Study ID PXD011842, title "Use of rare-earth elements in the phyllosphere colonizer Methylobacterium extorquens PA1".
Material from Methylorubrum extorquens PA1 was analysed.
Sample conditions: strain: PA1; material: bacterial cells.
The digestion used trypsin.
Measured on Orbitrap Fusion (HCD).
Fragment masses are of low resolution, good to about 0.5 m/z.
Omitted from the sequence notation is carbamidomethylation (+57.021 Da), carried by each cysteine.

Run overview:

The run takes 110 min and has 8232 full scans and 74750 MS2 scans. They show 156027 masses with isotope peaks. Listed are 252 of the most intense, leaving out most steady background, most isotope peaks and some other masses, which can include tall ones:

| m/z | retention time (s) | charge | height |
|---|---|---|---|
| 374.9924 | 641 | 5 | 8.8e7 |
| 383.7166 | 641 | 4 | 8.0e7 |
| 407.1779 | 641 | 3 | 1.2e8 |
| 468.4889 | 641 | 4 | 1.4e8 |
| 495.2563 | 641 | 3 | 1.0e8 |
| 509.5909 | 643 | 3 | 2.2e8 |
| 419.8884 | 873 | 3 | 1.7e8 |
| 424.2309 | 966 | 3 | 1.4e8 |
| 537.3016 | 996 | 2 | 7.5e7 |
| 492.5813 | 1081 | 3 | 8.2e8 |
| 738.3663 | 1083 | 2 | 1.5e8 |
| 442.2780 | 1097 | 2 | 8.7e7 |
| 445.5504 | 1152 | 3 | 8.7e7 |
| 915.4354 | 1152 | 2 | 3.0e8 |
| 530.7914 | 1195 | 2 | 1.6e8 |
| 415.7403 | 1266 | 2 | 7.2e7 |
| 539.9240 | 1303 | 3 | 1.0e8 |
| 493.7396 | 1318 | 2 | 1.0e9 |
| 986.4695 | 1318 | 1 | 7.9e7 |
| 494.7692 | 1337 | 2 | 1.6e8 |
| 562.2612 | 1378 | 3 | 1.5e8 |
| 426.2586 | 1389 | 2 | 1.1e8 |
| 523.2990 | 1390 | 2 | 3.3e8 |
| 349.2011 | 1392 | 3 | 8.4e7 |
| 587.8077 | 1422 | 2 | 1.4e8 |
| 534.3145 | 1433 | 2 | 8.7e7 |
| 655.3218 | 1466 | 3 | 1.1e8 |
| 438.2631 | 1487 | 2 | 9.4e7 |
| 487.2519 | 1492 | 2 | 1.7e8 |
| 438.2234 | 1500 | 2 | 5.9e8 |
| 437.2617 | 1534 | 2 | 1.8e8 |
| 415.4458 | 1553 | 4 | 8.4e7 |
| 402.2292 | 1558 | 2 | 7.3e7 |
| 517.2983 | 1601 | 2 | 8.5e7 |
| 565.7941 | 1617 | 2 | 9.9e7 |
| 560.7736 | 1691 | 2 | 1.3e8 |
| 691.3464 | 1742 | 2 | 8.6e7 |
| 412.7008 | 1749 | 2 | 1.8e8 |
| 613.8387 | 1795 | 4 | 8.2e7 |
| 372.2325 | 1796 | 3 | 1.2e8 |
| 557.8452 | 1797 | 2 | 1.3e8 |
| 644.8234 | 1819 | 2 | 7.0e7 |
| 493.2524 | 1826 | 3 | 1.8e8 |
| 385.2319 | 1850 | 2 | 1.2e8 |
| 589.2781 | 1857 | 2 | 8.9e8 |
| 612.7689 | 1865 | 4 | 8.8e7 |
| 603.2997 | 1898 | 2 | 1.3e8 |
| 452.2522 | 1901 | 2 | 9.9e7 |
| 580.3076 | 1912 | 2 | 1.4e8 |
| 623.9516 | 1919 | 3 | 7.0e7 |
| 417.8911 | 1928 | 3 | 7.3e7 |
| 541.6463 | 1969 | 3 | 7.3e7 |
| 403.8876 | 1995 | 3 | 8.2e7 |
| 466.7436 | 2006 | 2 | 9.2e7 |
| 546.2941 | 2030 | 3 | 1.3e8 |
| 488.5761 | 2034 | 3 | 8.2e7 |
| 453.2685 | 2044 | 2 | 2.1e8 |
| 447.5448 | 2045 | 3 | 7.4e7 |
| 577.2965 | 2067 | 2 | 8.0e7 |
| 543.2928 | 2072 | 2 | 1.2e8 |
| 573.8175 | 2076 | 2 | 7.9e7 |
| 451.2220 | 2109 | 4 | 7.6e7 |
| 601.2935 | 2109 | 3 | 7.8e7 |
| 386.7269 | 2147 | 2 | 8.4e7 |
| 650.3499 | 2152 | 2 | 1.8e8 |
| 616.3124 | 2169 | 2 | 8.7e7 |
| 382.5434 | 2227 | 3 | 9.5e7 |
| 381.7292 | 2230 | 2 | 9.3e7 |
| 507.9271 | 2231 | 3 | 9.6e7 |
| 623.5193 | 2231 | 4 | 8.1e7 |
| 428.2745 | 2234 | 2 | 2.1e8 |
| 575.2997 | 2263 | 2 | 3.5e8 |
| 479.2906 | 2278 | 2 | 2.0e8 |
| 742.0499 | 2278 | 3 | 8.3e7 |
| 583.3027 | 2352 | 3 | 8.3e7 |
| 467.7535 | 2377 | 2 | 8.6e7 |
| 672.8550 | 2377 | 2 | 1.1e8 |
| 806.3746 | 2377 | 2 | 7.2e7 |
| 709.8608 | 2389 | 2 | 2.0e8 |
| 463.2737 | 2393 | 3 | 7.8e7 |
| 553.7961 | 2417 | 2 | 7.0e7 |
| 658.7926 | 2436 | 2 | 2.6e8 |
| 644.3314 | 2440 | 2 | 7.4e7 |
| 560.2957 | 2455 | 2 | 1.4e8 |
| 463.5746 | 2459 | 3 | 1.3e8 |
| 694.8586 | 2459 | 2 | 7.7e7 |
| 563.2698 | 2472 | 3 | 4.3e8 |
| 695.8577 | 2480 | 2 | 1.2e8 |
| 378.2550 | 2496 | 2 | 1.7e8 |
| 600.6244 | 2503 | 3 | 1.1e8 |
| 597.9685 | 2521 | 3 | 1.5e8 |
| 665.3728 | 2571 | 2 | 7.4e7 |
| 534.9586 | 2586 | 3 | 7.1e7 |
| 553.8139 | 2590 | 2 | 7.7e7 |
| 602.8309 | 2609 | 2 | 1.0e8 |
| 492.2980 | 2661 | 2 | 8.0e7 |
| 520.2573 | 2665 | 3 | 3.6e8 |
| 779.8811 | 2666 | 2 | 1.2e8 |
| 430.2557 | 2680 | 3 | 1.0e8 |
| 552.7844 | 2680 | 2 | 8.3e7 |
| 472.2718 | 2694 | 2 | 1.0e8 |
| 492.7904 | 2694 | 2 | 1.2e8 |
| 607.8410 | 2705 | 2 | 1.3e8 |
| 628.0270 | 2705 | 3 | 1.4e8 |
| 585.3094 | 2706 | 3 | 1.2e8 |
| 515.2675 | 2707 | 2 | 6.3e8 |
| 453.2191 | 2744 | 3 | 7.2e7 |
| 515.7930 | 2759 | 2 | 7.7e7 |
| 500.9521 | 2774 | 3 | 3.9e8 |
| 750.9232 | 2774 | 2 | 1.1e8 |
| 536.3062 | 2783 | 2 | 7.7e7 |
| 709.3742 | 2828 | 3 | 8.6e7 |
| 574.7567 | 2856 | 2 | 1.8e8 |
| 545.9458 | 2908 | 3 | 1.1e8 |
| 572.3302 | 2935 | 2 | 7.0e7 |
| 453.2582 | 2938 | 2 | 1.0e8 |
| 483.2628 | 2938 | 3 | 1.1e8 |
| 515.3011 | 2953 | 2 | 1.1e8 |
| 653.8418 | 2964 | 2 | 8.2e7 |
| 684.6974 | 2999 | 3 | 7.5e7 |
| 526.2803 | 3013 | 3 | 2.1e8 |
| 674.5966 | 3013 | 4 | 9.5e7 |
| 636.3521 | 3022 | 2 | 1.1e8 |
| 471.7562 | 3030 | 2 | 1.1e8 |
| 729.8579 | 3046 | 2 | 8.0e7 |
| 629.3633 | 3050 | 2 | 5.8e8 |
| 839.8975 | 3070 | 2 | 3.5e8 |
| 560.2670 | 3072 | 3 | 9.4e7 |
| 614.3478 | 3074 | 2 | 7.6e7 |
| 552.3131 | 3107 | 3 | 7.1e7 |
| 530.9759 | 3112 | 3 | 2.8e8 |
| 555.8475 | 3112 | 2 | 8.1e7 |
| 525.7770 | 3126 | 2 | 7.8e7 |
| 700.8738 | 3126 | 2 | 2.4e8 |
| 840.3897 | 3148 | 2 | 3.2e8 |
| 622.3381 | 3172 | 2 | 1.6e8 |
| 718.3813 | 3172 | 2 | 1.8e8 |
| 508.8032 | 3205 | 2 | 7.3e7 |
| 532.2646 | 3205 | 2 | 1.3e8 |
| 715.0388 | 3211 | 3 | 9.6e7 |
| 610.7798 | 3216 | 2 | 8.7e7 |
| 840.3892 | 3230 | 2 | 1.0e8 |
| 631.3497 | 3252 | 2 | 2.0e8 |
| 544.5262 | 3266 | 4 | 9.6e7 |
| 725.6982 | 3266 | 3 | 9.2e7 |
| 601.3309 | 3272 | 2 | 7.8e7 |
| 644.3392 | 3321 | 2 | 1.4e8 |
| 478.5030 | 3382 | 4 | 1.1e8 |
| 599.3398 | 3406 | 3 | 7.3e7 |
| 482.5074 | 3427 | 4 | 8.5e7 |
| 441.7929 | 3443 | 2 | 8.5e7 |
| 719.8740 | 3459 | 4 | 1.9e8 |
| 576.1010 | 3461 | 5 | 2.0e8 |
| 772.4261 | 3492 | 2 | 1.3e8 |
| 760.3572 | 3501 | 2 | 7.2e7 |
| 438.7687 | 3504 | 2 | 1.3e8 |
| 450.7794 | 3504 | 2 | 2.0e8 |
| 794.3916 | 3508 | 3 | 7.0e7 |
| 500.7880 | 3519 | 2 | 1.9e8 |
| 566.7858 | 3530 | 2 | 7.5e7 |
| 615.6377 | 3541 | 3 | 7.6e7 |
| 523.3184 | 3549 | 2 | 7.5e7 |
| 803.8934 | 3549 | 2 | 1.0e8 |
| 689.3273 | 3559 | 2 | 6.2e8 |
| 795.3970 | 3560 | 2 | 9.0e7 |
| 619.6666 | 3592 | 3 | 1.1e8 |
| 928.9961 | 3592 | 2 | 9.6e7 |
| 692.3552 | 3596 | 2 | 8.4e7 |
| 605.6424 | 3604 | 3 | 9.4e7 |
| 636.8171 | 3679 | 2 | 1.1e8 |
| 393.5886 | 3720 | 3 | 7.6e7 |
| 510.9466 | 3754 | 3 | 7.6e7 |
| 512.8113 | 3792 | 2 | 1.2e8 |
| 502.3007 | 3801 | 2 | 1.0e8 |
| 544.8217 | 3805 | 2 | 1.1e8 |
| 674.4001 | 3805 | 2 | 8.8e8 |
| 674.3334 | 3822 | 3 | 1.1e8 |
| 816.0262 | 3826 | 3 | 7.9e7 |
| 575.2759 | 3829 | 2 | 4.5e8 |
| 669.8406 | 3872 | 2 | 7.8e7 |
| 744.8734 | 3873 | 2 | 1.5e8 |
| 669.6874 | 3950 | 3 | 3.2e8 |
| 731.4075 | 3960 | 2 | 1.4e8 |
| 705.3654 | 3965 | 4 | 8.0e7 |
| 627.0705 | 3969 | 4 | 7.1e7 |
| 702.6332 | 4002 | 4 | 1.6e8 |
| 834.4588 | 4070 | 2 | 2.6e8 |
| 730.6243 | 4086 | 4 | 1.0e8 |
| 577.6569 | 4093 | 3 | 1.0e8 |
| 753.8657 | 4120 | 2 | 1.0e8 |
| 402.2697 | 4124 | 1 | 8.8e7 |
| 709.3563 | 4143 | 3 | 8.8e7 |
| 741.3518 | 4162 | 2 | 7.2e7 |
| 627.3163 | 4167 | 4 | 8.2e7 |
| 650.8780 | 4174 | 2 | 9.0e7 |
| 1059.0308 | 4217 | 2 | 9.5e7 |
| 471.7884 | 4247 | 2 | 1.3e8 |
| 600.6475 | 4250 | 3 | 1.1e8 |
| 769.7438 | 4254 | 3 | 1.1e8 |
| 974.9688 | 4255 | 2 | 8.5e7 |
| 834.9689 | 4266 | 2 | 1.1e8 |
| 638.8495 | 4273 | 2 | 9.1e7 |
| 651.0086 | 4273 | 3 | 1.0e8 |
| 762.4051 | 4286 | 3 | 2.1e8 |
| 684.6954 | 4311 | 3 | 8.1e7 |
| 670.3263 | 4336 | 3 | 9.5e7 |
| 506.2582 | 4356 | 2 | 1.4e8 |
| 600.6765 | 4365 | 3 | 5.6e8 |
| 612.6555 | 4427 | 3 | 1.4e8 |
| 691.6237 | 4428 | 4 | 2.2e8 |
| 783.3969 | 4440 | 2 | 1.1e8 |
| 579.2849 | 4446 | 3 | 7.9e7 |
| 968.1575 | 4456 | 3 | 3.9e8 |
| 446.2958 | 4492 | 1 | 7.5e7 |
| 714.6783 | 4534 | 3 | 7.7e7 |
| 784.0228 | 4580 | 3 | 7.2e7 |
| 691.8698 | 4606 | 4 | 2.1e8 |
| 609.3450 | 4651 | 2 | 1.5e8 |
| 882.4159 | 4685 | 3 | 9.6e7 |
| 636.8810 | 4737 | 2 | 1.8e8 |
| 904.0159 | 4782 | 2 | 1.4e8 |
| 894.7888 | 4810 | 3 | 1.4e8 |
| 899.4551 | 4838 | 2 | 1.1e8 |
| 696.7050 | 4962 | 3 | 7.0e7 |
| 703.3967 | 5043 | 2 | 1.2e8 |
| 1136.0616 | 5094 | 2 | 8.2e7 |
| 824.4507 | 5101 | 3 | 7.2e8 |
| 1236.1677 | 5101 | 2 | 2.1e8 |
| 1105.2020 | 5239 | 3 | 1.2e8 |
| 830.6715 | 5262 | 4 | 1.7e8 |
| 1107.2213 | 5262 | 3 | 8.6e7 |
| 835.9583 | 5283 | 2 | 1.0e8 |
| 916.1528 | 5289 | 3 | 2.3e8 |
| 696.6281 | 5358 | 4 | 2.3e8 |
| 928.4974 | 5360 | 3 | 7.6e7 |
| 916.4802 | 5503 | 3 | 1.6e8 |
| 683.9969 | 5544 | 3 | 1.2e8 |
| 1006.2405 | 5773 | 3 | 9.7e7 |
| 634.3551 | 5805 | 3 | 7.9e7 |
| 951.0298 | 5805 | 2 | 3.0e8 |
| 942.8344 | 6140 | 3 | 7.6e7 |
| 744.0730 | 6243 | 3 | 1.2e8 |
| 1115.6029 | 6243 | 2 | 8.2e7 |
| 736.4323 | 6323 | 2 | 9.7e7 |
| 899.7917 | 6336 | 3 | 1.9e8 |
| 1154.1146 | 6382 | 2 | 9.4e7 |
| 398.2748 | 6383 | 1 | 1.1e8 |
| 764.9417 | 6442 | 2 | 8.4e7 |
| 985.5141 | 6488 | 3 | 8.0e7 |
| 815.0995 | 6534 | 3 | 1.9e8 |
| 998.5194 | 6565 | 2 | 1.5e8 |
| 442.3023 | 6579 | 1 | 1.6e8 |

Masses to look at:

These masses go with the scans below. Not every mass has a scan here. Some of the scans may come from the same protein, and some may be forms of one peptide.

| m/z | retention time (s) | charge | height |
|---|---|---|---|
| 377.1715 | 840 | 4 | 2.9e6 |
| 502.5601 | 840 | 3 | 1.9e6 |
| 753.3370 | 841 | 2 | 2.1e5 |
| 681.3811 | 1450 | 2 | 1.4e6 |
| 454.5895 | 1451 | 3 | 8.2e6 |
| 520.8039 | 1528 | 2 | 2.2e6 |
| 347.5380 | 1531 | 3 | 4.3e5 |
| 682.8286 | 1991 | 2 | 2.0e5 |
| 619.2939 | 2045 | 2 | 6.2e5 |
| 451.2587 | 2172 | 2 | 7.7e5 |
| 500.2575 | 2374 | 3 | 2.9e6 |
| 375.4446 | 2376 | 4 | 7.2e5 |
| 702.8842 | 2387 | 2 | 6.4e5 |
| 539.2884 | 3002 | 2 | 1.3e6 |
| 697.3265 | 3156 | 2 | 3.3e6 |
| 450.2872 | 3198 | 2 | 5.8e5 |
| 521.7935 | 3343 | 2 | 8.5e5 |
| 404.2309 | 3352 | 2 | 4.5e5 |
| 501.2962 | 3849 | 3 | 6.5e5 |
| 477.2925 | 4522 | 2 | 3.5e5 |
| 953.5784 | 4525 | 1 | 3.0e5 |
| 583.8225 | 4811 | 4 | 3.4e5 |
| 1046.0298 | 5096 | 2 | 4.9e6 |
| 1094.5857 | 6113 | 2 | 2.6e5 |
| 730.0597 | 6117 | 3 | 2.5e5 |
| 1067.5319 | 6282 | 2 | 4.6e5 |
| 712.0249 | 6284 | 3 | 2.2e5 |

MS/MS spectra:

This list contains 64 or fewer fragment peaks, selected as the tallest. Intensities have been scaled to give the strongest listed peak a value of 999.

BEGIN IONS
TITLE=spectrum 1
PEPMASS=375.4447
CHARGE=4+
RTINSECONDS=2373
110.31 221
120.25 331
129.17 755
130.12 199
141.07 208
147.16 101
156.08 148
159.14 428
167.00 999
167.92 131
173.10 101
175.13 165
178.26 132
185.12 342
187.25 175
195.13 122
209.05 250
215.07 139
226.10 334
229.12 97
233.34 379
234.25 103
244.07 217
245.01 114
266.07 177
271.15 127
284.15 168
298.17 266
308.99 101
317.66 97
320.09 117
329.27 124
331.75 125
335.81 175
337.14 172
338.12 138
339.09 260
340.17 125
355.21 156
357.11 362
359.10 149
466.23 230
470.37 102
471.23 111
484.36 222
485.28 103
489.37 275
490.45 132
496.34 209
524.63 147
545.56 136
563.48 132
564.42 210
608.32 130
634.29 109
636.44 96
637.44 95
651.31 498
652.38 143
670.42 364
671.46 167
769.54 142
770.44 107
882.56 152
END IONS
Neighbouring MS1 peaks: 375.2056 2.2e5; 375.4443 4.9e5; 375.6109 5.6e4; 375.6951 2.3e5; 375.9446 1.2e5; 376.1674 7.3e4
Ions assigned: 147.16 [y(1)+ +K], 284.15 [y(2)+ +H], 355.21 [y(3)+ +A], 484.36 [y(4)+ +E], 670.42 [y(6)+ +GE], 335.81 [y(6)++], 769.54 [y(7)+ +V], 882.56 [y(8)+ +L], 563.48 [y(10)++ +DK], 489.37 [b(4)+], 608.32 [b(11)++], 129.17 [y(1)-H2O+], 471.23 [b(4)-H2O+], 233.34 [a(2)+], 110.31 [immonium H], 671.46 [y(6)+ isotope]
Hits:
#1 EMLDKLVGEEAHK 0.99
Source protein: Triosephosphate isomerase (tpiA, A0A1S1P1P8, Methylorubrum extorquens)

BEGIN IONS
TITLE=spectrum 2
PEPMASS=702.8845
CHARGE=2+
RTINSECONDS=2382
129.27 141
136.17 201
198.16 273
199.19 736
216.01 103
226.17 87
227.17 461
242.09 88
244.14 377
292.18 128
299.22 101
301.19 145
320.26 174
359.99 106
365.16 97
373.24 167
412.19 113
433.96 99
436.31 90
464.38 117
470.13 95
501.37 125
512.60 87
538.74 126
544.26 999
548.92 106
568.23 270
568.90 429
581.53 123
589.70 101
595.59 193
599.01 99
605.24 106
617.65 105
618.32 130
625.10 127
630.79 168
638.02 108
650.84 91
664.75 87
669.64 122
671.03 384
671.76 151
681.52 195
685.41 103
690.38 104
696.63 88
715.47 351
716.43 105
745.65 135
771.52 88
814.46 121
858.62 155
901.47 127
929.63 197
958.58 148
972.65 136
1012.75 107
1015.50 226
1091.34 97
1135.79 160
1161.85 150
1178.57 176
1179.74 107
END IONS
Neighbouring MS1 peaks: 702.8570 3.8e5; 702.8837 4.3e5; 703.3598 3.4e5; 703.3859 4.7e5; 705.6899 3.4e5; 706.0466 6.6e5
Ions assigned: 544.26 [y(5)+], 715.47 [y(6)+ +K(+43.01)], 814.46 [y(7)+ +V], 901.47 [y(8)+ +S], 1015.50 [y(10)+ +GG], 1178.57 [y(11)+ +Y], 227.17 [b(2)+ +IL], 690.38 [b(7)+], 199.19 [a(2)+], 958.58 [y(9)+ or b(9)+], 136.17 [immonium Y], 716.43 [y(6)+ isotope], 1179.74 [y(11)+ isotope]
Hits:
#1 ILYGGSVK(+43.01)PSNAR 0.90
Source protein: Triosephosphate isomerase (tpiA, A0A1S1P1P8, Methylorubrum extorquens)

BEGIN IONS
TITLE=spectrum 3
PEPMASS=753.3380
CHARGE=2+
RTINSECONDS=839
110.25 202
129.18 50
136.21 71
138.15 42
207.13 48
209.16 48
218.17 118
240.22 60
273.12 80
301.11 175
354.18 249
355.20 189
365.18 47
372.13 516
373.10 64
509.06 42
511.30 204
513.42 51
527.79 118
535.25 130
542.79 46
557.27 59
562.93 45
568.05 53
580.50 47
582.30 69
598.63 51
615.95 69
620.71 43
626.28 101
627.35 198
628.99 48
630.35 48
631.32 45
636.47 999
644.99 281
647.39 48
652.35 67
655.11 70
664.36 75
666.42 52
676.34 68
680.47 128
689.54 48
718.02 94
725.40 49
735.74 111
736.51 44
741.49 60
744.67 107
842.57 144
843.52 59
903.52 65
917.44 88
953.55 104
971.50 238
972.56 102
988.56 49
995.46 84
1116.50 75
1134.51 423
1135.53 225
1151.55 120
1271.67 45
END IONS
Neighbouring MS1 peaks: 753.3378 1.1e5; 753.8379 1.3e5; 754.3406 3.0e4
Ions assigned: 218.17 [y(2)+ +AK], 355.20 [y(3)+ +H], 511.30 [y(5)+ +GV], 626.28 [y(6)+ +D], 741.49 [y(7)+ +D], 842.57 [y(8)+ +T], 971.50 [y(9)+ +E], 1134.51 [y(10)+ +Y], 1271.67 [y(11)+ +H], 636.47 [y(11)++], 718.02 [y(12)++ +Y], 372.13 [b(3)+ +AYH], 535.25 [b(4)+ +Y], 664.36 [b(5)+ +E], 995.46 [b(8)+ +TDD], 1151.55 [b(10)+ +GV], 644.99 [b(11)++ +H], 680.47 [b(12)++ +A], 129.18 [y(1)-H2O+], 1116.50 [y(10)-H2O+], 627.35 [y(11)-H2O++], 354.18 [b(3)-H2O+], 207.13 [a(2)+], 744.67 [prec-H2O++], 110.25 [immonium H], 136.21 [immonium Y], 373.10 [b(3)+ isotope], 843.52 [y(8)+ isotope], 972.56 [y(9)+ isotope], 1135.53 [y(10)+ isotope]
Hits:
#1 AYHYETDDGVHAK 0.99
Source protein: Triosephosphate isomerase (tpiA, A0A1S1P1P8, Methylorubrum extorquens)

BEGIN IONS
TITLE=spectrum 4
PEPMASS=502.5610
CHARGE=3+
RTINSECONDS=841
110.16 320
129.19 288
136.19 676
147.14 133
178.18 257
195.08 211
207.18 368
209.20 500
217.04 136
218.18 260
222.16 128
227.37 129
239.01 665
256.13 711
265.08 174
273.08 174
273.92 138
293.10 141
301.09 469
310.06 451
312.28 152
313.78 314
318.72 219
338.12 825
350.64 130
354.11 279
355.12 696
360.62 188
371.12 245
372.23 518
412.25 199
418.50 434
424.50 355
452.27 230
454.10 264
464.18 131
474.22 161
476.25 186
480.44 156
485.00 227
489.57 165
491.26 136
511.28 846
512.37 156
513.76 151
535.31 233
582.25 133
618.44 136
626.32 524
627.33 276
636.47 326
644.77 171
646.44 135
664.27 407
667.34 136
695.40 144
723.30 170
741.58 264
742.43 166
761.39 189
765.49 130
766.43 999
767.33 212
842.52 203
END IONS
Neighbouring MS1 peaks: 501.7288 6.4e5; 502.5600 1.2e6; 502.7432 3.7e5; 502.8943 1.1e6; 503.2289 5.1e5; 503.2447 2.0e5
Same neutral mass as scan 3, at another charge and at about the same time. The peaks in common include that scan's b(5)+, b(11)++, y(2)+, y(3)+, y(5)+, y(6)+, y(8)+ and y(11)++.
Ions assigned: 147.14 [y(1)+ +K], 218.18 [y(2)+ +A], 355.12 [y(3)+ +H], 511.28 [y(5)+ +GV], 626.32 [y(6)+ +D], 313.78 [y(6)++], 371.12 [y(7)++ +D], 842.52 [y(8)+ +T], 636.47 [y(11)++ +HYE], 372.23 [b(3)+ +AYH], 535.31 [b(4)+ +Y], 664.27 [b(5)+ +E], 765.49 [b(6)+ +T], 644.77 [b(11)++], 129.19 [y(1)-H2O+], 217.04 [b(2)-H2O+], 354.11 [b(3)-H2O+], 207.18 [a(2)+], 454.10 [y(4)+ or b(12)+++], 110.16 [immonium H], 136.19 [immonium Y], 512.37 [y(5)+ isotope], 627.33 [y(6)+ isotope]
Hits:
#1 AYHYETDDGVHAK 0.99
Source protein: Triosephosphate isomerase (tpiA, A0A1S1P1P8, Methylorubrum extorquens)

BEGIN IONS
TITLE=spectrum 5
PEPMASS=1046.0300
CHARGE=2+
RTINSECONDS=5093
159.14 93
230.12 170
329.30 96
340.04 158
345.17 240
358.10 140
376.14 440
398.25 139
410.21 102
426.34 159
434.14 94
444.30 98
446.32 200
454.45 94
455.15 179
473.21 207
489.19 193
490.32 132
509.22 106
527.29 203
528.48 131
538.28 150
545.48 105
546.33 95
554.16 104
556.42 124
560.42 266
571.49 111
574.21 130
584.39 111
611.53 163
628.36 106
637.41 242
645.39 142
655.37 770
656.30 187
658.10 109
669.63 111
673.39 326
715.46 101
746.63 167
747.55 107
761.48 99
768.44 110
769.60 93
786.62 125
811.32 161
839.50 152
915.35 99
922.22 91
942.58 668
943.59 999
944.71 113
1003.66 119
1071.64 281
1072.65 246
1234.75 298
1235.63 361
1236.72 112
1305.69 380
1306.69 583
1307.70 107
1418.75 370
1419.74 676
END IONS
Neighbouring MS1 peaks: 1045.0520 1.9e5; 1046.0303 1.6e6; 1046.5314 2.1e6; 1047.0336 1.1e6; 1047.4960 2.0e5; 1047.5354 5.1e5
Ions assigned: 376.14 [y(4)+], 489.19 [y(5)+ +I], 560.42 [y(6)+ +A], 942.58 [y(9)+ +PVW], 1071.64 [y(10)+ +E], 1234.75 [y(11)+ +Y], 1305.69 [y(12)+ +A], 1418.75 [y(13)+ +I], 230.12 [b(3)+ +GAT], 358.10 [b(5)+ +GA], 473.21 [b(6)+ +D], 574.21 [b(7)+ +T], 673.39 [b(8)+ +V], 455.15 [b(6)-H2O+], 655.37 [b(8)-H2O+], 768.44 [b(9)-H2O+], 839.50 [b(10)-H2O+], 645.39 [a(8)+], 159.14 [immonium W], 656.30 [b(8)-H2O+ isotope]
Hits:
#1 GATGADTVIAYEPVWAIGSGR 0.99
Source protein: Triosephosphate isomerase (tpiA, A0A1S1P1P8, Methylorubrum extorquens)

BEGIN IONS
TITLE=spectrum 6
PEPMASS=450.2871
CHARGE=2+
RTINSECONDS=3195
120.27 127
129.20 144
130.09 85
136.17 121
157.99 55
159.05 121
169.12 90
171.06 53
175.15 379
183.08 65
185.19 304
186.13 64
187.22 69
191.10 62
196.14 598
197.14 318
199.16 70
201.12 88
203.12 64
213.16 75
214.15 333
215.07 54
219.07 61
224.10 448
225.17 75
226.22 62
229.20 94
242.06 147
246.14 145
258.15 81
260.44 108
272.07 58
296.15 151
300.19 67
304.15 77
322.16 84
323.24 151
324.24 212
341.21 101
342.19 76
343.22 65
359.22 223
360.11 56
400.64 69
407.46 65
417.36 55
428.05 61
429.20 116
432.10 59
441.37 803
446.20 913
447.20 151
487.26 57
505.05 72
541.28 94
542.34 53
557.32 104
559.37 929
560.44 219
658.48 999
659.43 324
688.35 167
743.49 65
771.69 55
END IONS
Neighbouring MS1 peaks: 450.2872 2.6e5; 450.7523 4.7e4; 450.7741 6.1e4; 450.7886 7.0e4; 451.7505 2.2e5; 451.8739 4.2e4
Ions assigned: 175.15 [y(1)+ +R], 246.14 [y(2)+ +A], 359.22 [y(3)+ +L], 446.20 [y(4)+ +S], 559.37 [y(5)+ +L], 658.48 [y(6)+ +V], 242.06 [b(2)+ +QI], 341.21 [b(3)+ +V], 541.28 [b(5)+ +LS], 157.99 [y(1)-NH3+], 229.20 [y(2)-NH3+], 429.20 [y(4)-NH3+], 323.24 [b(3)-H2O+], 324.24 [b(3)-NH3+], 214.15 [a(2)+], 224.10 [b(2)-H2O+ or y(4)++], 441.37 [prec-H2O++], 360.11 [y(3)+ isotope], 447.20 [y(4)+ isotope], 560.44 [y(5)+ isotope], 659.43 [y(6)+ isotope]
Hits:
#1 QIVLSLAR 0.65
#2 QLVLSLAR 0.35
The I/L forms fit the peaks equally well.
Source protein: FAD-binding oxidoreductase (KEC54_00880, A0AAX3WFI2, Methylorubrum extorquens)

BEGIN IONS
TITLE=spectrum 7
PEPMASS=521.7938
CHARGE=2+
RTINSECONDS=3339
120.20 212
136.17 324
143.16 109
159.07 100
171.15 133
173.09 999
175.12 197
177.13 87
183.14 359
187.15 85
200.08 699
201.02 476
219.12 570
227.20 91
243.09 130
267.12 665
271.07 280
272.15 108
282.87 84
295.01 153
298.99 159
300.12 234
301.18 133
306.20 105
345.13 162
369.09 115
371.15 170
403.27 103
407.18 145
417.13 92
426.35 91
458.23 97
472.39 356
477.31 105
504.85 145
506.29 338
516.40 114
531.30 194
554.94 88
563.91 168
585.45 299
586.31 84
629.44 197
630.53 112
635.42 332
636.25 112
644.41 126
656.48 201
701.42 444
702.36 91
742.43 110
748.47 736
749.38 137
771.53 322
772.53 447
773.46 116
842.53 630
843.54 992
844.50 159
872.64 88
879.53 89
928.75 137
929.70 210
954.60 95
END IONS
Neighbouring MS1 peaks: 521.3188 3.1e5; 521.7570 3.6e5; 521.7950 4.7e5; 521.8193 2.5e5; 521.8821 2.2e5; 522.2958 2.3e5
Ions assigned: 175.12 [y(1)+ +R], 345.13 [y(3)+ +GL], 531.30 [y(4)+ +W], 644.41 [y(5)+ +L], 701.42 [y(6)+ +G], 772.53 [y(7)+ +A], 843.54 [y(8)+ +A], 200.08 [b(2)+ +AQ], 271.07 [b(3)+ +A], 183.14 [b(2)-NH3+], 243.09 [a(3)+], 159.07 [immonium W], 702.36 [y(6)+ isotope], 773.46 [y(7)+ isotope], 844.50 [y(8)+ isotope]
Hits:
#1 AQAAGLWGLR 0.99
Source protein: FAD-binding oxidoreductase (KEC54_00880, A0AAX3WFI2, Methylorubrum extorquens)

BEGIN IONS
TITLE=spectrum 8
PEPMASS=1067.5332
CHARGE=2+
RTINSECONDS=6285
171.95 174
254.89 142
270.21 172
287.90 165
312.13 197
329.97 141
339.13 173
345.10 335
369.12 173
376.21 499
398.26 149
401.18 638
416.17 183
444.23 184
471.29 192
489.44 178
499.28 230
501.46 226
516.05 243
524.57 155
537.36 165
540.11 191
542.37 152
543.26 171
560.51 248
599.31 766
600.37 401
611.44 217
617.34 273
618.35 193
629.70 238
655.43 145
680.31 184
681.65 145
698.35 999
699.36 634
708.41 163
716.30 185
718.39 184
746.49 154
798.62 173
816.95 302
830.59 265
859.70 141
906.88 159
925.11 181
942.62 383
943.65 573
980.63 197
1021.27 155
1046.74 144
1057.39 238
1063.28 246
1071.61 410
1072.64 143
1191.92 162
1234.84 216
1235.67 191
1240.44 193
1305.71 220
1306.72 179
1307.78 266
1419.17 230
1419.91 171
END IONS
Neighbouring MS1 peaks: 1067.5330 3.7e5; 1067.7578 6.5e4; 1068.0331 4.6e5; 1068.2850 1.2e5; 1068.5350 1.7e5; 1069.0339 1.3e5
Against scan 5, this peptide measures about 43.01 Da heavier. The peaks in common include that scan's y(4)+, y(5)+, y(6)+, y(9)+, y(10)+, y(11)+ and y(12)+. Moved by the same mass: scan 5's b(5)+ to 401.18, b(6)+ to 516.05, b(7)+ to 617.34, b(8)+ to 716.30.
Ions assigned: 376.21 [y(4)+], 489.44 [y(5)+ +I], 560.51 [y(6)+ +A], 746.49 [y(7)+ +W], 942.62 [y(9)+ +PV], 1071.61 [y(10)+ +E], 1234.84 [y(11)+ +Y], 1305.71 [y(12)+ +A], 171.95 [b(2)+ +(+43.01)-GA], 329.97 [b(4)+ +TG], 401.18 [b(5)+ +A], 516.05 [b(6)+ +D], 617.34 [b(7)+ +T], 716.30 [b(8)+ +V], 471.29 [y(5)-H2O+], 542.37 [y(6)-H2O+], 543.26 [y(6)-NH3+], 312.13 [b(4)-H2O+], 599.31 [b(7)-H2O+], 698.35 [b(8)-H2O+], 600.37 [b(7)-H2O+ isotope], 1072.64 [y(10)+ isotope], 1235.67 [y(11)+ isotope], 1306.72 [y(12)+ isotope]
Hits:
#1 (+43.01)-GATGADTVIAYEPVWAIGSGR 0.90
Source protein: Triosephosphate isomerase (tpiA, A0A1S1P1P8, Methylorubrum extorquens)

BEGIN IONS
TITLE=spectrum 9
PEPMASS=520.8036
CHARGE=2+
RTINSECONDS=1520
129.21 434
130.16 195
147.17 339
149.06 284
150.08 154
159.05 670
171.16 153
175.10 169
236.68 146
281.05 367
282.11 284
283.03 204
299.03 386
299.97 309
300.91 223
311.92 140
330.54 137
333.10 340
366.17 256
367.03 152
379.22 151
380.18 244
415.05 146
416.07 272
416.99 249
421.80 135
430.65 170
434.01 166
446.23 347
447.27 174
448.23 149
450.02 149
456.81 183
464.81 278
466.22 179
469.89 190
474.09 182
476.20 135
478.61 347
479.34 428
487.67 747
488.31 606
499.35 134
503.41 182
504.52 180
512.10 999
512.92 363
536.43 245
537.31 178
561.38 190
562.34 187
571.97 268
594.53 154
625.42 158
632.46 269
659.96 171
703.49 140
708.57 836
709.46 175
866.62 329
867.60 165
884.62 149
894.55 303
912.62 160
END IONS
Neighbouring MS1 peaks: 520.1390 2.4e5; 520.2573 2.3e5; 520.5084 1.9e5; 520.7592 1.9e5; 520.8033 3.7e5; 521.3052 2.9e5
Ions assigned: 147.17 [y(1)+ +K], 333.10 [y(2)+ +W], 884.62 [y(8)+], 466.22 [b(4)+], 594.53 [b(6)+ +AG], 708.57 [b(7)+ +N], 894.55 [b(8)+ +W], 129.21 [a(1)+], 512.10 [prec-H2O++], 159.05 [immonium W], 709.46 [b(7)+ isotope]
Hits:
#1 RPLVAGNWK 0.99
Source protein: Triosephosphate isomerase (tpiA, A0A1S1P1P8, Methylorubrum extorquens)

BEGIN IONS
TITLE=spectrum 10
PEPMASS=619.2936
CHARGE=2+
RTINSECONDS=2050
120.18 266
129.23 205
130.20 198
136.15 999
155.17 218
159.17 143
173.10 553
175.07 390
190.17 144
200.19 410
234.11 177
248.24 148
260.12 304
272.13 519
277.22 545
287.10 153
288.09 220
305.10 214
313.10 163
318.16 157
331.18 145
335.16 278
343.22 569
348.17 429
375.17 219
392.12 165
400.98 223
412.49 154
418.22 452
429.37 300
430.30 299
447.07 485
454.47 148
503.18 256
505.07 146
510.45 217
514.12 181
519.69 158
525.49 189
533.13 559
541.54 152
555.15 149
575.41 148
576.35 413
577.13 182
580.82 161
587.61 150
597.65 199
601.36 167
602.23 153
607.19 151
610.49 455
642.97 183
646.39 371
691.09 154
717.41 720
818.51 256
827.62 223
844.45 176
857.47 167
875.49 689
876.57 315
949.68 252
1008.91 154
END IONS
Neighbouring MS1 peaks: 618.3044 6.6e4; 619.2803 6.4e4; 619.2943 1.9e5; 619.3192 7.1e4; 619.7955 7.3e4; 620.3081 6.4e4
Ions assigned: 175.07 [y(1)+ +R], 418.22 [y(4)+ +AGD], 646.39 [y(6)+ +LD], 717.41 [y(7)+ +A], 818.51 [y(8)+ +T], 875.49 [y(9)+ +G], 129.23 [b(2)+ +AG], 200.19 [b(3)+ +A], 857.47 [y(9)-H2O+], 335.16 [a(4)+], 610.49 [prec-H2O++], 136.15 [immonium Y], 876.57 [y(9)+ isotope]
Hits:
#1 AGAYGTALDAGDR 0.99
Source protein: a variant or close relative of Ubiquinol-cytochrome C chaperone (KEC54_11715, A0AAX3WN81, Methylorubrum extorquens)

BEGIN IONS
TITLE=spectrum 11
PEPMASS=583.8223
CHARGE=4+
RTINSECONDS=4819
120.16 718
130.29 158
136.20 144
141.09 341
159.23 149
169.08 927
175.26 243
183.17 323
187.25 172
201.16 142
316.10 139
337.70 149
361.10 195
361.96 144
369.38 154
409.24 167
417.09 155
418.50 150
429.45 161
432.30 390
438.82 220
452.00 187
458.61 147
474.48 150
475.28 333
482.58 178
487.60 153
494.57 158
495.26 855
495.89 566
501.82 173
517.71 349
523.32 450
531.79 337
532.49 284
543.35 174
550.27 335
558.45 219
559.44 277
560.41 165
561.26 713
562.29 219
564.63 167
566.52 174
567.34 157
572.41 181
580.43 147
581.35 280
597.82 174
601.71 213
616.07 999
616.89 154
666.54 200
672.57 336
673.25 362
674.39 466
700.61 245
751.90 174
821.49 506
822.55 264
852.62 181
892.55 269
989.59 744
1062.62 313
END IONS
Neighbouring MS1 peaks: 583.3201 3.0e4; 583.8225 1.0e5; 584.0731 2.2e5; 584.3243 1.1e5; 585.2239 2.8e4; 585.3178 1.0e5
Ions assigned: 175.26 [y(1)+ +R], 432.30 [y(4)+ +AAD], 561.26 [y(5)+ +E], 674.39 [y(6)+ +L], 337.70 [y(6)++], 821.49 [y(7)+ +F], 892.55 [y(8)+ +A], 989.59 [y(9)+ +P], 187.25 [b(2)+ +SV], 666.54 [b(6)+], 852.62 [b(8)+ +SV], 475.28 [b(9)++ +P], 1062.62 [b(10)+ +I], 531.79 [b(10)++], 580.43 [b(11)++ +P], 616.07 [b(12)++ +A], 672.57 [b(13)++ +I], 543.35 [y(5)-H2O+], 159.23 [a(2)+], 120.16 [immonium F], 562.29 [y(5)+ isotope], 822.55 [y(7)+ isotope]
Hits:
#1 SVKHDVSVPIPAIPAFLEAADR 0.99
Source protein: FAD-binding oxidoreductase (KEC54_00880, A0AAX3WFI2, Methylorubrum extorquens)

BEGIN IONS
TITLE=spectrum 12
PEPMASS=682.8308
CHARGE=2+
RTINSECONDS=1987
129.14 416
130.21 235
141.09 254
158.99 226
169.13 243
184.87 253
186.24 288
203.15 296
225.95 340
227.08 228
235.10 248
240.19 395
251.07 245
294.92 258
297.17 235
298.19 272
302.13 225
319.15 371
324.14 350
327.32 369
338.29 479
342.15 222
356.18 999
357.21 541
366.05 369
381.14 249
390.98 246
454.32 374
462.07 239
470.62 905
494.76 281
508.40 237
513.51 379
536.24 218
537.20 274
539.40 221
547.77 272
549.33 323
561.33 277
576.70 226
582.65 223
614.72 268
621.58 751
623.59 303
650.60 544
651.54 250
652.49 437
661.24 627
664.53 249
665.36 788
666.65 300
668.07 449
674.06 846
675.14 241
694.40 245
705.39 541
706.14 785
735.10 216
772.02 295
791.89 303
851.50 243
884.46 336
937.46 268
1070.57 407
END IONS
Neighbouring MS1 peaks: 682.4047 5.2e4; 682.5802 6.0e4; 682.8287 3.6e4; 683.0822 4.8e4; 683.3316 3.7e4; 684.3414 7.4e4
Ions assigned: -
Hits: no peptide assigned

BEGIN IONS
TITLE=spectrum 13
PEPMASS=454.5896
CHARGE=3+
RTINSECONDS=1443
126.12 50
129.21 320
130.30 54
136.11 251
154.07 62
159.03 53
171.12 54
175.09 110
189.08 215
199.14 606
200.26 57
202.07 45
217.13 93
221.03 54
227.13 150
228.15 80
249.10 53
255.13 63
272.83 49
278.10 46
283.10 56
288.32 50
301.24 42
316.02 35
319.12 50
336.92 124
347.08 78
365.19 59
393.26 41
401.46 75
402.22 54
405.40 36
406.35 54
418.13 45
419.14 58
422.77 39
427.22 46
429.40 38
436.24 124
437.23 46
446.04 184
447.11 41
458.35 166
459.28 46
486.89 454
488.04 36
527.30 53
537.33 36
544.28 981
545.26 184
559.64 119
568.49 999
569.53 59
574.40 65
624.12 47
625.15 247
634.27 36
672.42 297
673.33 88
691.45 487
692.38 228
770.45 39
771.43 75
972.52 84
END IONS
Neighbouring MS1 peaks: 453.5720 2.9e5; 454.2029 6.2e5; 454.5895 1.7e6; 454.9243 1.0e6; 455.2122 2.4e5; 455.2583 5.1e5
Relative to scan 2, this peptide measures about 43.01 Da lighter. Shared peaks include scan 2's b(2)+ and y(5)+. Shifted by that mass: scan 2's y(6)+ to 672.42, y(7)+ to 771.43, y(10)+ to 972.52.
Ions assigned: 175.09 [y(1)+ +R], 544.28 [y(5)+], 672.42 [y(6)+ +K], 771.43 [y(7)+ +V], 972.52 [y(10)+ +GGS], 486.89 [y(10)++], 568.49 [y(11)++ +Y], 625.15 [y(12)++ +L], 227.13 [b(2)+ +IL], 527.30 [y(5)-NH3+], 199.14 [a(2)+], 336.92 [y(6)++ or b(7)-H2O++], 458.35 [y(9)++ or b(9)++], 136.11 [immonium Y], 545.26 [y(5)+ isotope], 673.33 [y(6)+ isotope]
Hits:
#1 ILYGGSVKPSNAR 0.99
Source protein: Triosephosphate isomerase (tpiA, A0A1S1P1P8, Methylorubrum extorquens)

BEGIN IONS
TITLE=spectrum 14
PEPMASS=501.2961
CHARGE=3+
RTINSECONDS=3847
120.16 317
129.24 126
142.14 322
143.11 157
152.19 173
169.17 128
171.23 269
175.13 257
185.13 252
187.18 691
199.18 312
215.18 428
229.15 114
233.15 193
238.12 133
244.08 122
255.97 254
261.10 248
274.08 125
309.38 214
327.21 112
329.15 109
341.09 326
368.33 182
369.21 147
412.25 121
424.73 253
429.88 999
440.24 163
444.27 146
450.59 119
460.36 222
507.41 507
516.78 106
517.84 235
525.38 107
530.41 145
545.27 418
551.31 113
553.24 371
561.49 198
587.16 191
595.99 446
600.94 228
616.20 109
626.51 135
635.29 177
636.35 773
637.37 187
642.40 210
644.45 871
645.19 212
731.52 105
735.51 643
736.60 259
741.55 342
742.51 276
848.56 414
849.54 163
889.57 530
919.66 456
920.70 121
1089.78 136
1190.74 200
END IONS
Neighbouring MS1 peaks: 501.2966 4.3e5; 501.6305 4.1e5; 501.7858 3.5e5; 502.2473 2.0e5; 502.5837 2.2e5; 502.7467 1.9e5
Ions assigned: 175.13 [y(1)+ +R], 152.19 [y(2)++ +K], 507.41 [y(4)+ +GF], 636.35 [y(5)+ +E], 735.51 [y(6)+ +V], 368.33 [y(6)++], 848.56 [y(7)+ +L], 919.66 [y(8)+ +A], 460.36 [y(8)++], 516.78 [y(9)++ +L], 1089.78 [y(10)+ +G], 545.27 [y(10)++], 1190.74 [y(11)+ +T], 595.99 [y(11)++], 644.45 [y(12)++ +P], 215.18 [b(2)+ +LT], 517.84 [b(11)-H2O++], 187.18 [a(2)+], 424.73 [y(7)++ or b(9)-H2O++], 120.16 [immonium F], 637.37 [y(5)+ isotope], 736.60 [y(6)+ isotope], 849.54 [y(7)+ isotope], 920.70 [y(8)+ isotope]
Hits:
#1 LTPTGLALVEGFKR 0.99
Source protein: Molybdopterin-guanine dinucleotide biosynthesis protein B (mobB, A0AAX3W984, Methylorubrum extorquens)

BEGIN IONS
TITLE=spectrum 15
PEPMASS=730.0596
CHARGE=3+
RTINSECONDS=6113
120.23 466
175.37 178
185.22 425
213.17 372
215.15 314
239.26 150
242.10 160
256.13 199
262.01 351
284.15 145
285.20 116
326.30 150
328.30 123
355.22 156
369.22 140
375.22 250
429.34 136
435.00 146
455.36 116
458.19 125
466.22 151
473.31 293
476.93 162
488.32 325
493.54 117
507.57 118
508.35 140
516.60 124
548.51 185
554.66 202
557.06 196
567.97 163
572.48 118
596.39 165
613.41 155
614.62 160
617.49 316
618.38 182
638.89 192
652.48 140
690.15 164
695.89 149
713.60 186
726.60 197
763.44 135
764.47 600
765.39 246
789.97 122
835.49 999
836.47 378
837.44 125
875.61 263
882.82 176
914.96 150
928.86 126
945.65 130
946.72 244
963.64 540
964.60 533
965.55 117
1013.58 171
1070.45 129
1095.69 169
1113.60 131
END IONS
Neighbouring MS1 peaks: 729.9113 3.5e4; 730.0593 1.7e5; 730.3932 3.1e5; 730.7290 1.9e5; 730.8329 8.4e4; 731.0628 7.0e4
Ions assigned: 262.01 [y(2)+ +SR], 375.22 [y(3)+ +I], 488.32 [y(4)+ +L], 617.49 [y(5)+ +E], 764.47 [y(6)+ +F], 835.49 [y(7)+ +A], 963.64 [y(8)+ +Q], 213.17 [b(2)+ +VL], 284.15 [b(3)+ +A], 355.22 [b(4)+ +A], 726.60 [b(8)+], 557.06 [b(12)++], 613.41 [b(13)++ +I], 185.22 [a(2)+], 120.23 [immonium F], 765.39 [y(6)+ isotope], 836.47 [y(7)+ isotope]
Hits:
#1 VLAAAQDGLGDTIQAFELISR 0.99
Source protein: FAD-binding oxidoreductase (KEC54_00880, A0AAX3WFI2, Methylorubrum extorquens)

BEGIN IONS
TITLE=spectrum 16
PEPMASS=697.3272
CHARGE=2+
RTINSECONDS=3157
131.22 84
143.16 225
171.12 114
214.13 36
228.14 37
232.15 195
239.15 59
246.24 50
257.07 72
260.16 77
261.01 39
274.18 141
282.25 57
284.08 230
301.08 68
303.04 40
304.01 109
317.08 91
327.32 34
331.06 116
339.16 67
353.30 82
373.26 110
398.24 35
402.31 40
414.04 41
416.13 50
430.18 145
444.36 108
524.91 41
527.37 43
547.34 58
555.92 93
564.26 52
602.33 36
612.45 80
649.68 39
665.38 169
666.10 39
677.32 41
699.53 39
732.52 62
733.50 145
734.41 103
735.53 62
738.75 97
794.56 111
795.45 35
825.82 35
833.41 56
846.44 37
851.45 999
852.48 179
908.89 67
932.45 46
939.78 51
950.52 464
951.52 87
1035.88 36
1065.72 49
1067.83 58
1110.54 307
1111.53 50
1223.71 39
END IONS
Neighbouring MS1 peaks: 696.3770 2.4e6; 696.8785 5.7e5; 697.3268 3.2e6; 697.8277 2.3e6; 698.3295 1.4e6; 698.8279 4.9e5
Ions assigned: 304.01 [y(2)+ +ER], 564.26 [y(4)+ +ME], 665.38 [y(5)+ +T], 794.56 [y(6)+ +E], 851.45 [y(7)+ +G], 950.52 [y(8)+ +V], 1110.54 [y(9)+ +C], 555.92 [y(9)++], 1223.71 [y(10)+ +I], 612.45 [y(10)++], 171.12 [b(2)+ +GI], 284.08 [b(3)+ +I], 444.36 [b(4)+ +C], 833.41 [y(7)-H2O+], 932.45 [y(8)-H2O+], 143.16 [a(2)+], 795.45 [y(6)+ isotope], 852.48 [y(7)+ isotope], 951.52 [y(8)+ isotope], 1111.53 [y(9)+ isotope]
Hits:
#1 GIICVGETMEER 0.99
Source protein: Triosephosphate isomerase (tpiA, A0A1S1P1P8, Methylorubrum extorquens)

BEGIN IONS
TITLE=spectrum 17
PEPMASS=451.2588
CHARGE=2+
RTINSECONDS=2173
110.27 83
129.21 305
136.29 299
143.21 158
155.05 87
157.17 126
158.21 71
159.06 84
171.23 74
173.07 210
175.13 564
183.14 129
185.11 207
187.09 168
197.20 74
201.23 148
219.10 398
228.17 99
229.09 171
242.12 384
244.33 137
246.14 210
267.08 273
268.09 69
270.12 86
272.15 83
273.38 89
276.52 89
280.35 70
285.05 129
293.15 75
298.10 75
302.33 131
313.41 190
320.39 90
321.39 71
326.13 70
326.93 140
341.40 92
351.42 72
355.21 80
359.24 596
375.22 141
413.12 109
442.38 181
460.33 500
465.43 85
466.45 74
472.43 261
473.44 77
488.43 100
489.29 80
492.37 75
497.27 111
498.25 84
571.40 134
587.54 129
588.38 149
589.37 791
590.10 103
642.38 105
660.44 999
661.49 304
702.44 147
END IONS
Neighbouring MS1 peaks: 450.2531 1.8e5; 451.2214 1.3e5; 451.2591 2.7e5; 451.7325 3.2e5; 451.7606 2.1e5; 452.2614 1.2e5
Ions assigned: 175.13 [y(1)+ +R], 246.14 [y(2)+ +A], 359.24 [y(3)+ +L], 460.33 [y(4)+ +T], 589.37 [y(5)+ +E], 660.44 [y(6)+ +A], 129.21 [b(2)+ +AG], 242.12 [b(3)+ +L], 157.17 [y(1)-H2O+], 228.17 [y(2)-H2O+], 571.40 [y(5)-H2O+], 642.38 [y(6)-H2O+], 661.49 [y(6)+ isotope]
Hits:
#1 AGLAETLAR 0.99
Source protein: Ubiquinol-cytochrome C chaperone (KEC54_11715, A0AAX3WN81, Methylorubrum extorquens)

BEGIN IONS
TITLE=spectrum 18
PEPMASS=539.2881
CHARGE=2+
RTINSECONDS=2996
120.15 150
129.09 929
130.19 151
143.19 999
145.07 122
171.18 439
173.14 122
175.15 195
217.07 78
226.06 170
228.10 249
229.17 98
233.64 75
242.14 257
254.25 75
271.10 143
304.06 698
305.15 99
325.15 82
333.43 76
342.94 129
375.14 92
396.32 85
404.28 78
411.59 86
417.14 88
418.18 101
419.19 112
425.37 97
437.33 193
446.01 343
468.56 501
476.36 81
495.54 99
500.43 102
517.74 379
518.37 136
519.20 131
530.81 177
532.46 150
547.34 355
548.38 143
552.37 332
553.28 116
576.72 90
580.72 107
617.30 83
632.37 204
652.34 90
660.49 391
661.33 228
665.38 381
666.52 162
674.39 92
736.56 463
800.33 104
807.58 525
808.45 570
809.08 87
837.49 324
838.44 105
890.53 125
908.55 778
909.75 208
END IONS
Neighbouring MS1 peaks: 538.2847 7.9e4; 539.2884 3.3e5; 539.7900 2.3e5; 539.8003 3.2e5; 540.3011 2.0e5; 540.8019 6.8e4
Ions assigned: 175.15 [y(1)+ +R], 417.14 [y(3)+ +LE], 419.19 [b(3)+ +RFD], 129.09 [a(1)+], 304.06 [y(2)+ or b(2)+], 120.15 [immonium F]
Hits:
#1 RFDELLER 0.30
#2 something unlisted 0.70
Source protein: histidine kinase (Mchl_5498, B7L330, Methylorubrum extorquens), if the peptide is right

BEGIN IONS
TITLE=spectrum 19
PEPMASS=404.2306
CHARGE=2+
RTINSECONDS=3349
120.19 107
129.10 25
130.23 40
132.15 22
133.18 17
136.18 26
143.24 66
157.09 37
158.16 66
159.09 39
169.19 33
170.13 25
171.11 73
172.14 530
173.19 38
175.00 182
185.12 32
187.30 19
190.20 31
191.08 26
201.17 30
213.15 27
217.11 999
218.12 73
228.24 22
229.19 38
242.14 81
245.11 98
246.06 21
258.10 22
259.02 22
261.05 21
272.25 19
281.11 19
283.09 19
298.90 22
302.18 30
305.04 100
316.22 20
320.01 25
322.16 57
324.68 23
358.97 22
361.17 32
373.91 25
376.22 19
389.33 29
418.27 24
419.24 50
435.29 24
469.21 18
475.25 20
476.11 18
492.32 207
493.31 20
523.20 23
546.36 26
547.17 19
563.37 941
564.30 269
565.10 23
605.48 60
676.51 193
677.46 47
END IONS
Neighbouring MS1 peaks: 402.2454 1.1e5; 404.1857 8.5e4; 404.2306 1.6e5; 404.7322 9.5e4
Ions assigned: 175.00 [y(1)+ +R], 322.16 [y(2)+ +F], 435.29 [y(3)+ +L], 492.32 [y(4)+ +G], 563.37 [y(5)+ +A], 676.51 [y(6)+ +I], 245.11 [b(2)+ +MI], 316.22 [b(3)+ +A], 157.09 [y(1)-H2O+], 418.27 [y(3)-NH3+], 217.11 [a(2)+], 120.19 [immonium F], 493.31 [y(4)+ isotope], 564.30 [y(5)+ isotope], 677.46 [y(6)+ isotope]
Hits:
#1 MIAGLFR 0.98
Source protein: Ubiquinol-cytochrome C chaperone (KEC54_11715, A0AAX3WN81, Methylorubrum extorquens)

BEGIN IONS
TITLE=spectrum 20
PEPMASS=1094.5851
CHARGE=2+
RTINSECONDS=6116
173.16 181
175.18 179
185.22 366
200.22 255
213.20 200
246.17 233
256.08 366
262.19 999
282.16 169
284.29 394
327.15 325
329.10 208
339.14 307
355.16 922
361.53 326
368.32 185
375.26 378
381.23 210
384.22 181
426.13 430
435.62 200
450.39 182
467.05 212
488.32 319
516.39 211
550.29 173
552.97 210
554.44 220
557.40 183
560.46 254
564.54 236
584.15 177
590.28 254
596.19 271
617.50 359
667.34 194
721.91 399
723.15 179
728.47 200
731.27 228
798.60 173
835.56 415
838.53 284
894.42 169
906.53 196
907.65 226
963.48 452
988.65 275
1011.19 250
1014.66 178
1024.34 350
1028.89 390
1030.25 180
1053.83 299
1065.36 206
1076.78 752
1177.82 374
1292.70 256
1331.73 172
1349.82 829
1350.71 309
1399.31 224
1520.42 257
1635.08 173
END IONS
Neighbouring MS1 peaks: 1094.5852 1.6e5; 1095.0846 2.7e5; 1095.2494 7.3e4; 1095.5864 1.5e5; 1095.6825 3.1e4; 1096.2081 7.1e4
The same neutral mass as scan 15, at another charge and at about the same time. Shared peaks include scan 15's b(3)+, b(4)+, y(2)+, y(3)+, y(4)+, y(5)+, y(7)+ and y(8)+.
Ions assigned: 175.18 [y(1)+ +R], 262.19 [y(2)+ +S], 375.26 [y(3)+ +I], 488.32 [y(4)+ +L], 617.50 [y(5)+ +E], 835.56 [y(7)+ +AF], 963.48 [y(8)+ +Q], 1076.78 [y(9)+ +I], 1177.82 [y(10)+ +T], 1292.70 [y(11)+ +D], 1349.82 [y(12)+ +G], 1635.08 [y(15)+ +DGL], 988.65 [y(19)++], 213.20 [b(2)+ +VL], 284.29 [b(3)+ +A], 355.16 [b(4)+ +A], 426.13 [b(5)+ +A], 554.44 [b(6)+ +Q], 1331.73 [y(12)-H2O+], 185.22 [a(2)+], 256.08 [a(3)+], 1350.71 [y(12)+ isotope]
Hits:
#1 VLAAAQDGLGDTIQAFELISR 0.99
Source protein: FAD-binding oxidoreductase (KEC54_00880, A0AAX3WFI2, Methylorubrum extorquens)

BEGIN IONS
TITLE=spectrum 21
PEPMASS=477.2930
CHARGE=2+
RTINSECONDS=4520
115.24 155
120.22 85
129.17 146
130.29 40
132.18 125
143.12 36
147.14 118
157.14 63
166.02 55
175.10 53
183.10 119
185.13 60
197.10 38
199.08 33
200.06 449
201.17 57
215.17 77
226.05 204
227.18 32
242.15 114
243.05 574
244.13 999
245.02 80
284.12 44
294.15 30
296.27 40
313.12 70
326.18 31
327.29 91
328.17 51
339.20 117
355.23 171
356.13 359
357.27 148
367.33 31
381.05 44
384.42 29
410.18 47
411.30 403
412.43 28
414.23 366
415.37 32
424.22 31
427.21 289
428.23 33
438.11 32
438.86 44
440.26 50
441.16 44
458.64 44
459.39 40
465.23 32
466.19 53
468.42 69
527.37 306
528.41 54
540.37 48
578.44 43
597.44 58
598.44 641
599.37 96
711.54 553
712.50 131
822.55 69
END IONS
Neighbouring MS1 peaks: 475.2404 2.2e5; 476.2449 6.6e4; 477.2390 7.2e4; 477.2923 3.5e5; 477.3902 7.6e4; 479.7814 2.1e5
Ions assigned: 147.14 [y(1)+ +K], 244.13 [y(2)+ +P], 357.27 [y(3)+ +L], 414.23 [y(4)+ +G], 527.37 [y(5)+ +I], 598.44 [y(6)+ +A], 711.54 [y(7)+ +L], 115.24 [b(1)+ +(+43.01)-A], 243.05 [b(2)+ +Q], 356.13 [b(3)+ +L], 427.21 [b(4)+ +A], 540.37 [b(5)+ +I], 597.44 [b(6)+ +G], 129.17 [y(1)-H2O+], 822.55 [y(8)-NH3+], 226.05 [b(2)-NH3+], 339.20 [b(3)-NH3+], 410.18 [b(4)-NH3+], 215.17 [a(2)+], 415.37 [y(4)+ isotope], 428.23 [b(4)+ isotope], 528.41 [y(5)+ isotope], 599.37 [y(6)+ isotope], 712.50 [y(7)+ isotope]
Hits:
#1 (+43.01)-AQLAIGLPK 0.90
Source protein: Triosephosphate isomerase (tpiA, A0A1S1P1P8, Methylorubrum extorquens)

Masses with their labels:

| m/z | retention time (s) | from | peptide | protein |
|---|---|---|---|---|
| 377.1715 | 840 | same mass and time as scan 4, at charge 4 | AYHYETDDGVHAK | tpiA |
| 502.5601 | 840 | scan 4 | AYHYETDDGVHAK | tpiA |
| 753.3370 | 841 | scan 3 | AYHYETDDGVHAK | tpiA |
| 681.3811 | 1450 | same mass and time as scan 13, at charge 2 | ILYGGSVKPSNAR | tpiA |
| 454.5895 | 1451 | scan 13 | ILYGGSVKPSNAR | tpiA |
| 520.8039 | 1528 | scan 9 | RPLVAGNWK | tpiA |
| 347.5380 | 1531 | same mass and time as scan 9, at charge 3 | RPLVAGNWK | tpiA |
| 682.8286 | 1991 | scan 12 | unknown | - |
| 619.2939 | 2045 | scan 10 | AGAYGTALDAGDR | a variant or close relative of Ubiquinol-cytochrome C chaperone (A0AAX3WN81) |
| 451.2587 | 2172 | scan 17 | AGLAETLAR | Ubiquinol-cytochrome C chaperone (A0AAX3WN81) |
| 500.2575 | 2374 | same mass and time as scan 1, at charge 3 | EMLDKLVGEEAHK | tpiA |
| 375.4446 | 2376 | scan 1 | EMLDKLVGEEAHK | tpiA |
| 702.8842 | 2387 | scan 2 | ILYGGSVK(+43.01)PSNAR | tpiA |
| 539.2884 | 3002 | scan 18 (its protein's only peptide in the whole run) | RFDELLER (only a guess) | histidine kinase (B7L330), if the peptide is right (rests on one peptide) |
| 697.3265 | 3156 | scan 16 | GIICVGETMEER | tpiA |
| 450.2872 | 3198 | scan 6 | QIVLSLAR (I or L uncertain) | FAD-binding oxidoreductase (A0AAX3WFI2) |
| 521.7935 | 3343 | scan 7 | AQAAGLWGLR | FAD-binding oxidoreductase (A0AAX3WFI2) |
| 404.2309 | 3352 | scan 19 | MIAGLFR | Ubiquinol-cytochrome C chaperone (A0AAX3WN81) |
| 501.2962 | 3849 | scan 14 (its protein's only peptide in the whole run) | LTPTGLALVEGFKR | mobB (rests on one peptide) |
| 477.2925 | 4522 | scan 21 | (+43.01)-AQLAIGLPK | tpiA |
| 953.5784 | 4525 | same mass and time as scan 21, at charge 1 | (+43.01)-AQLAIGLPK | tpiA |
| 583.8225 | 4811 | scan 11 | SVKHDVSVPIPAIPAFLEAADR | FAD-binding oxidoreductase (A0AAX3WFI2) |
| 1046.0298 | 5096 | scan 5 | GATGADTVIAYEPVWAIGSGR | tpiA |
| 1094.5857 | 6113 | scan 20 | VLAAAQDGLGDTIQAFELISR | FAD-binding oxidoreductase (A0AAX3WFI2) |
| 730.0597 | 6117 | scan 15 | VLAAAQDGLGDTIQAFELISR | FAD-binding oxidoreductase (A0AAX3WFI2) |
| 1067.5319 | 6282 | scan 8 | (+43.01)-GATGADTVIAYEPVWAIGSGR | tpiA |
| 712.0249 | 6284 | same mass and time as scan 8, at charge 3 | (+43.01)-GATGADTVIAYEPVWAIGSGR | tpiA |

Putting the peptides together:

- Scans 1, 2, 3, 4, 5, 8, 9, 13, 16 and 21: 7 peptides of Triosephosphate isomerase (tpiA, A0A1S1P1P8, Methylorubrum extorquens). These scans cover residues 7-15, 105-117, 128-139, 150-179, 195-207 and 210-222 of its 254 residues.
- Scans 6, 7, 11, 15 and 20: 4 peptides of FAD-binding oxidoreductase (KEC54_00880, A0AAX3WFI2, Methylorubrum extorquens). These scans cover residues 92-99, 242-262, 323-332 and 345-366 of its 465 residues.
- Scans 10, 17 and 19: 3 peptides of Ubiquinol-cytochrome C chaperone (KEC54_11715, A0AAX3WN81, Methylorubrum extorquens) or of its close relatives.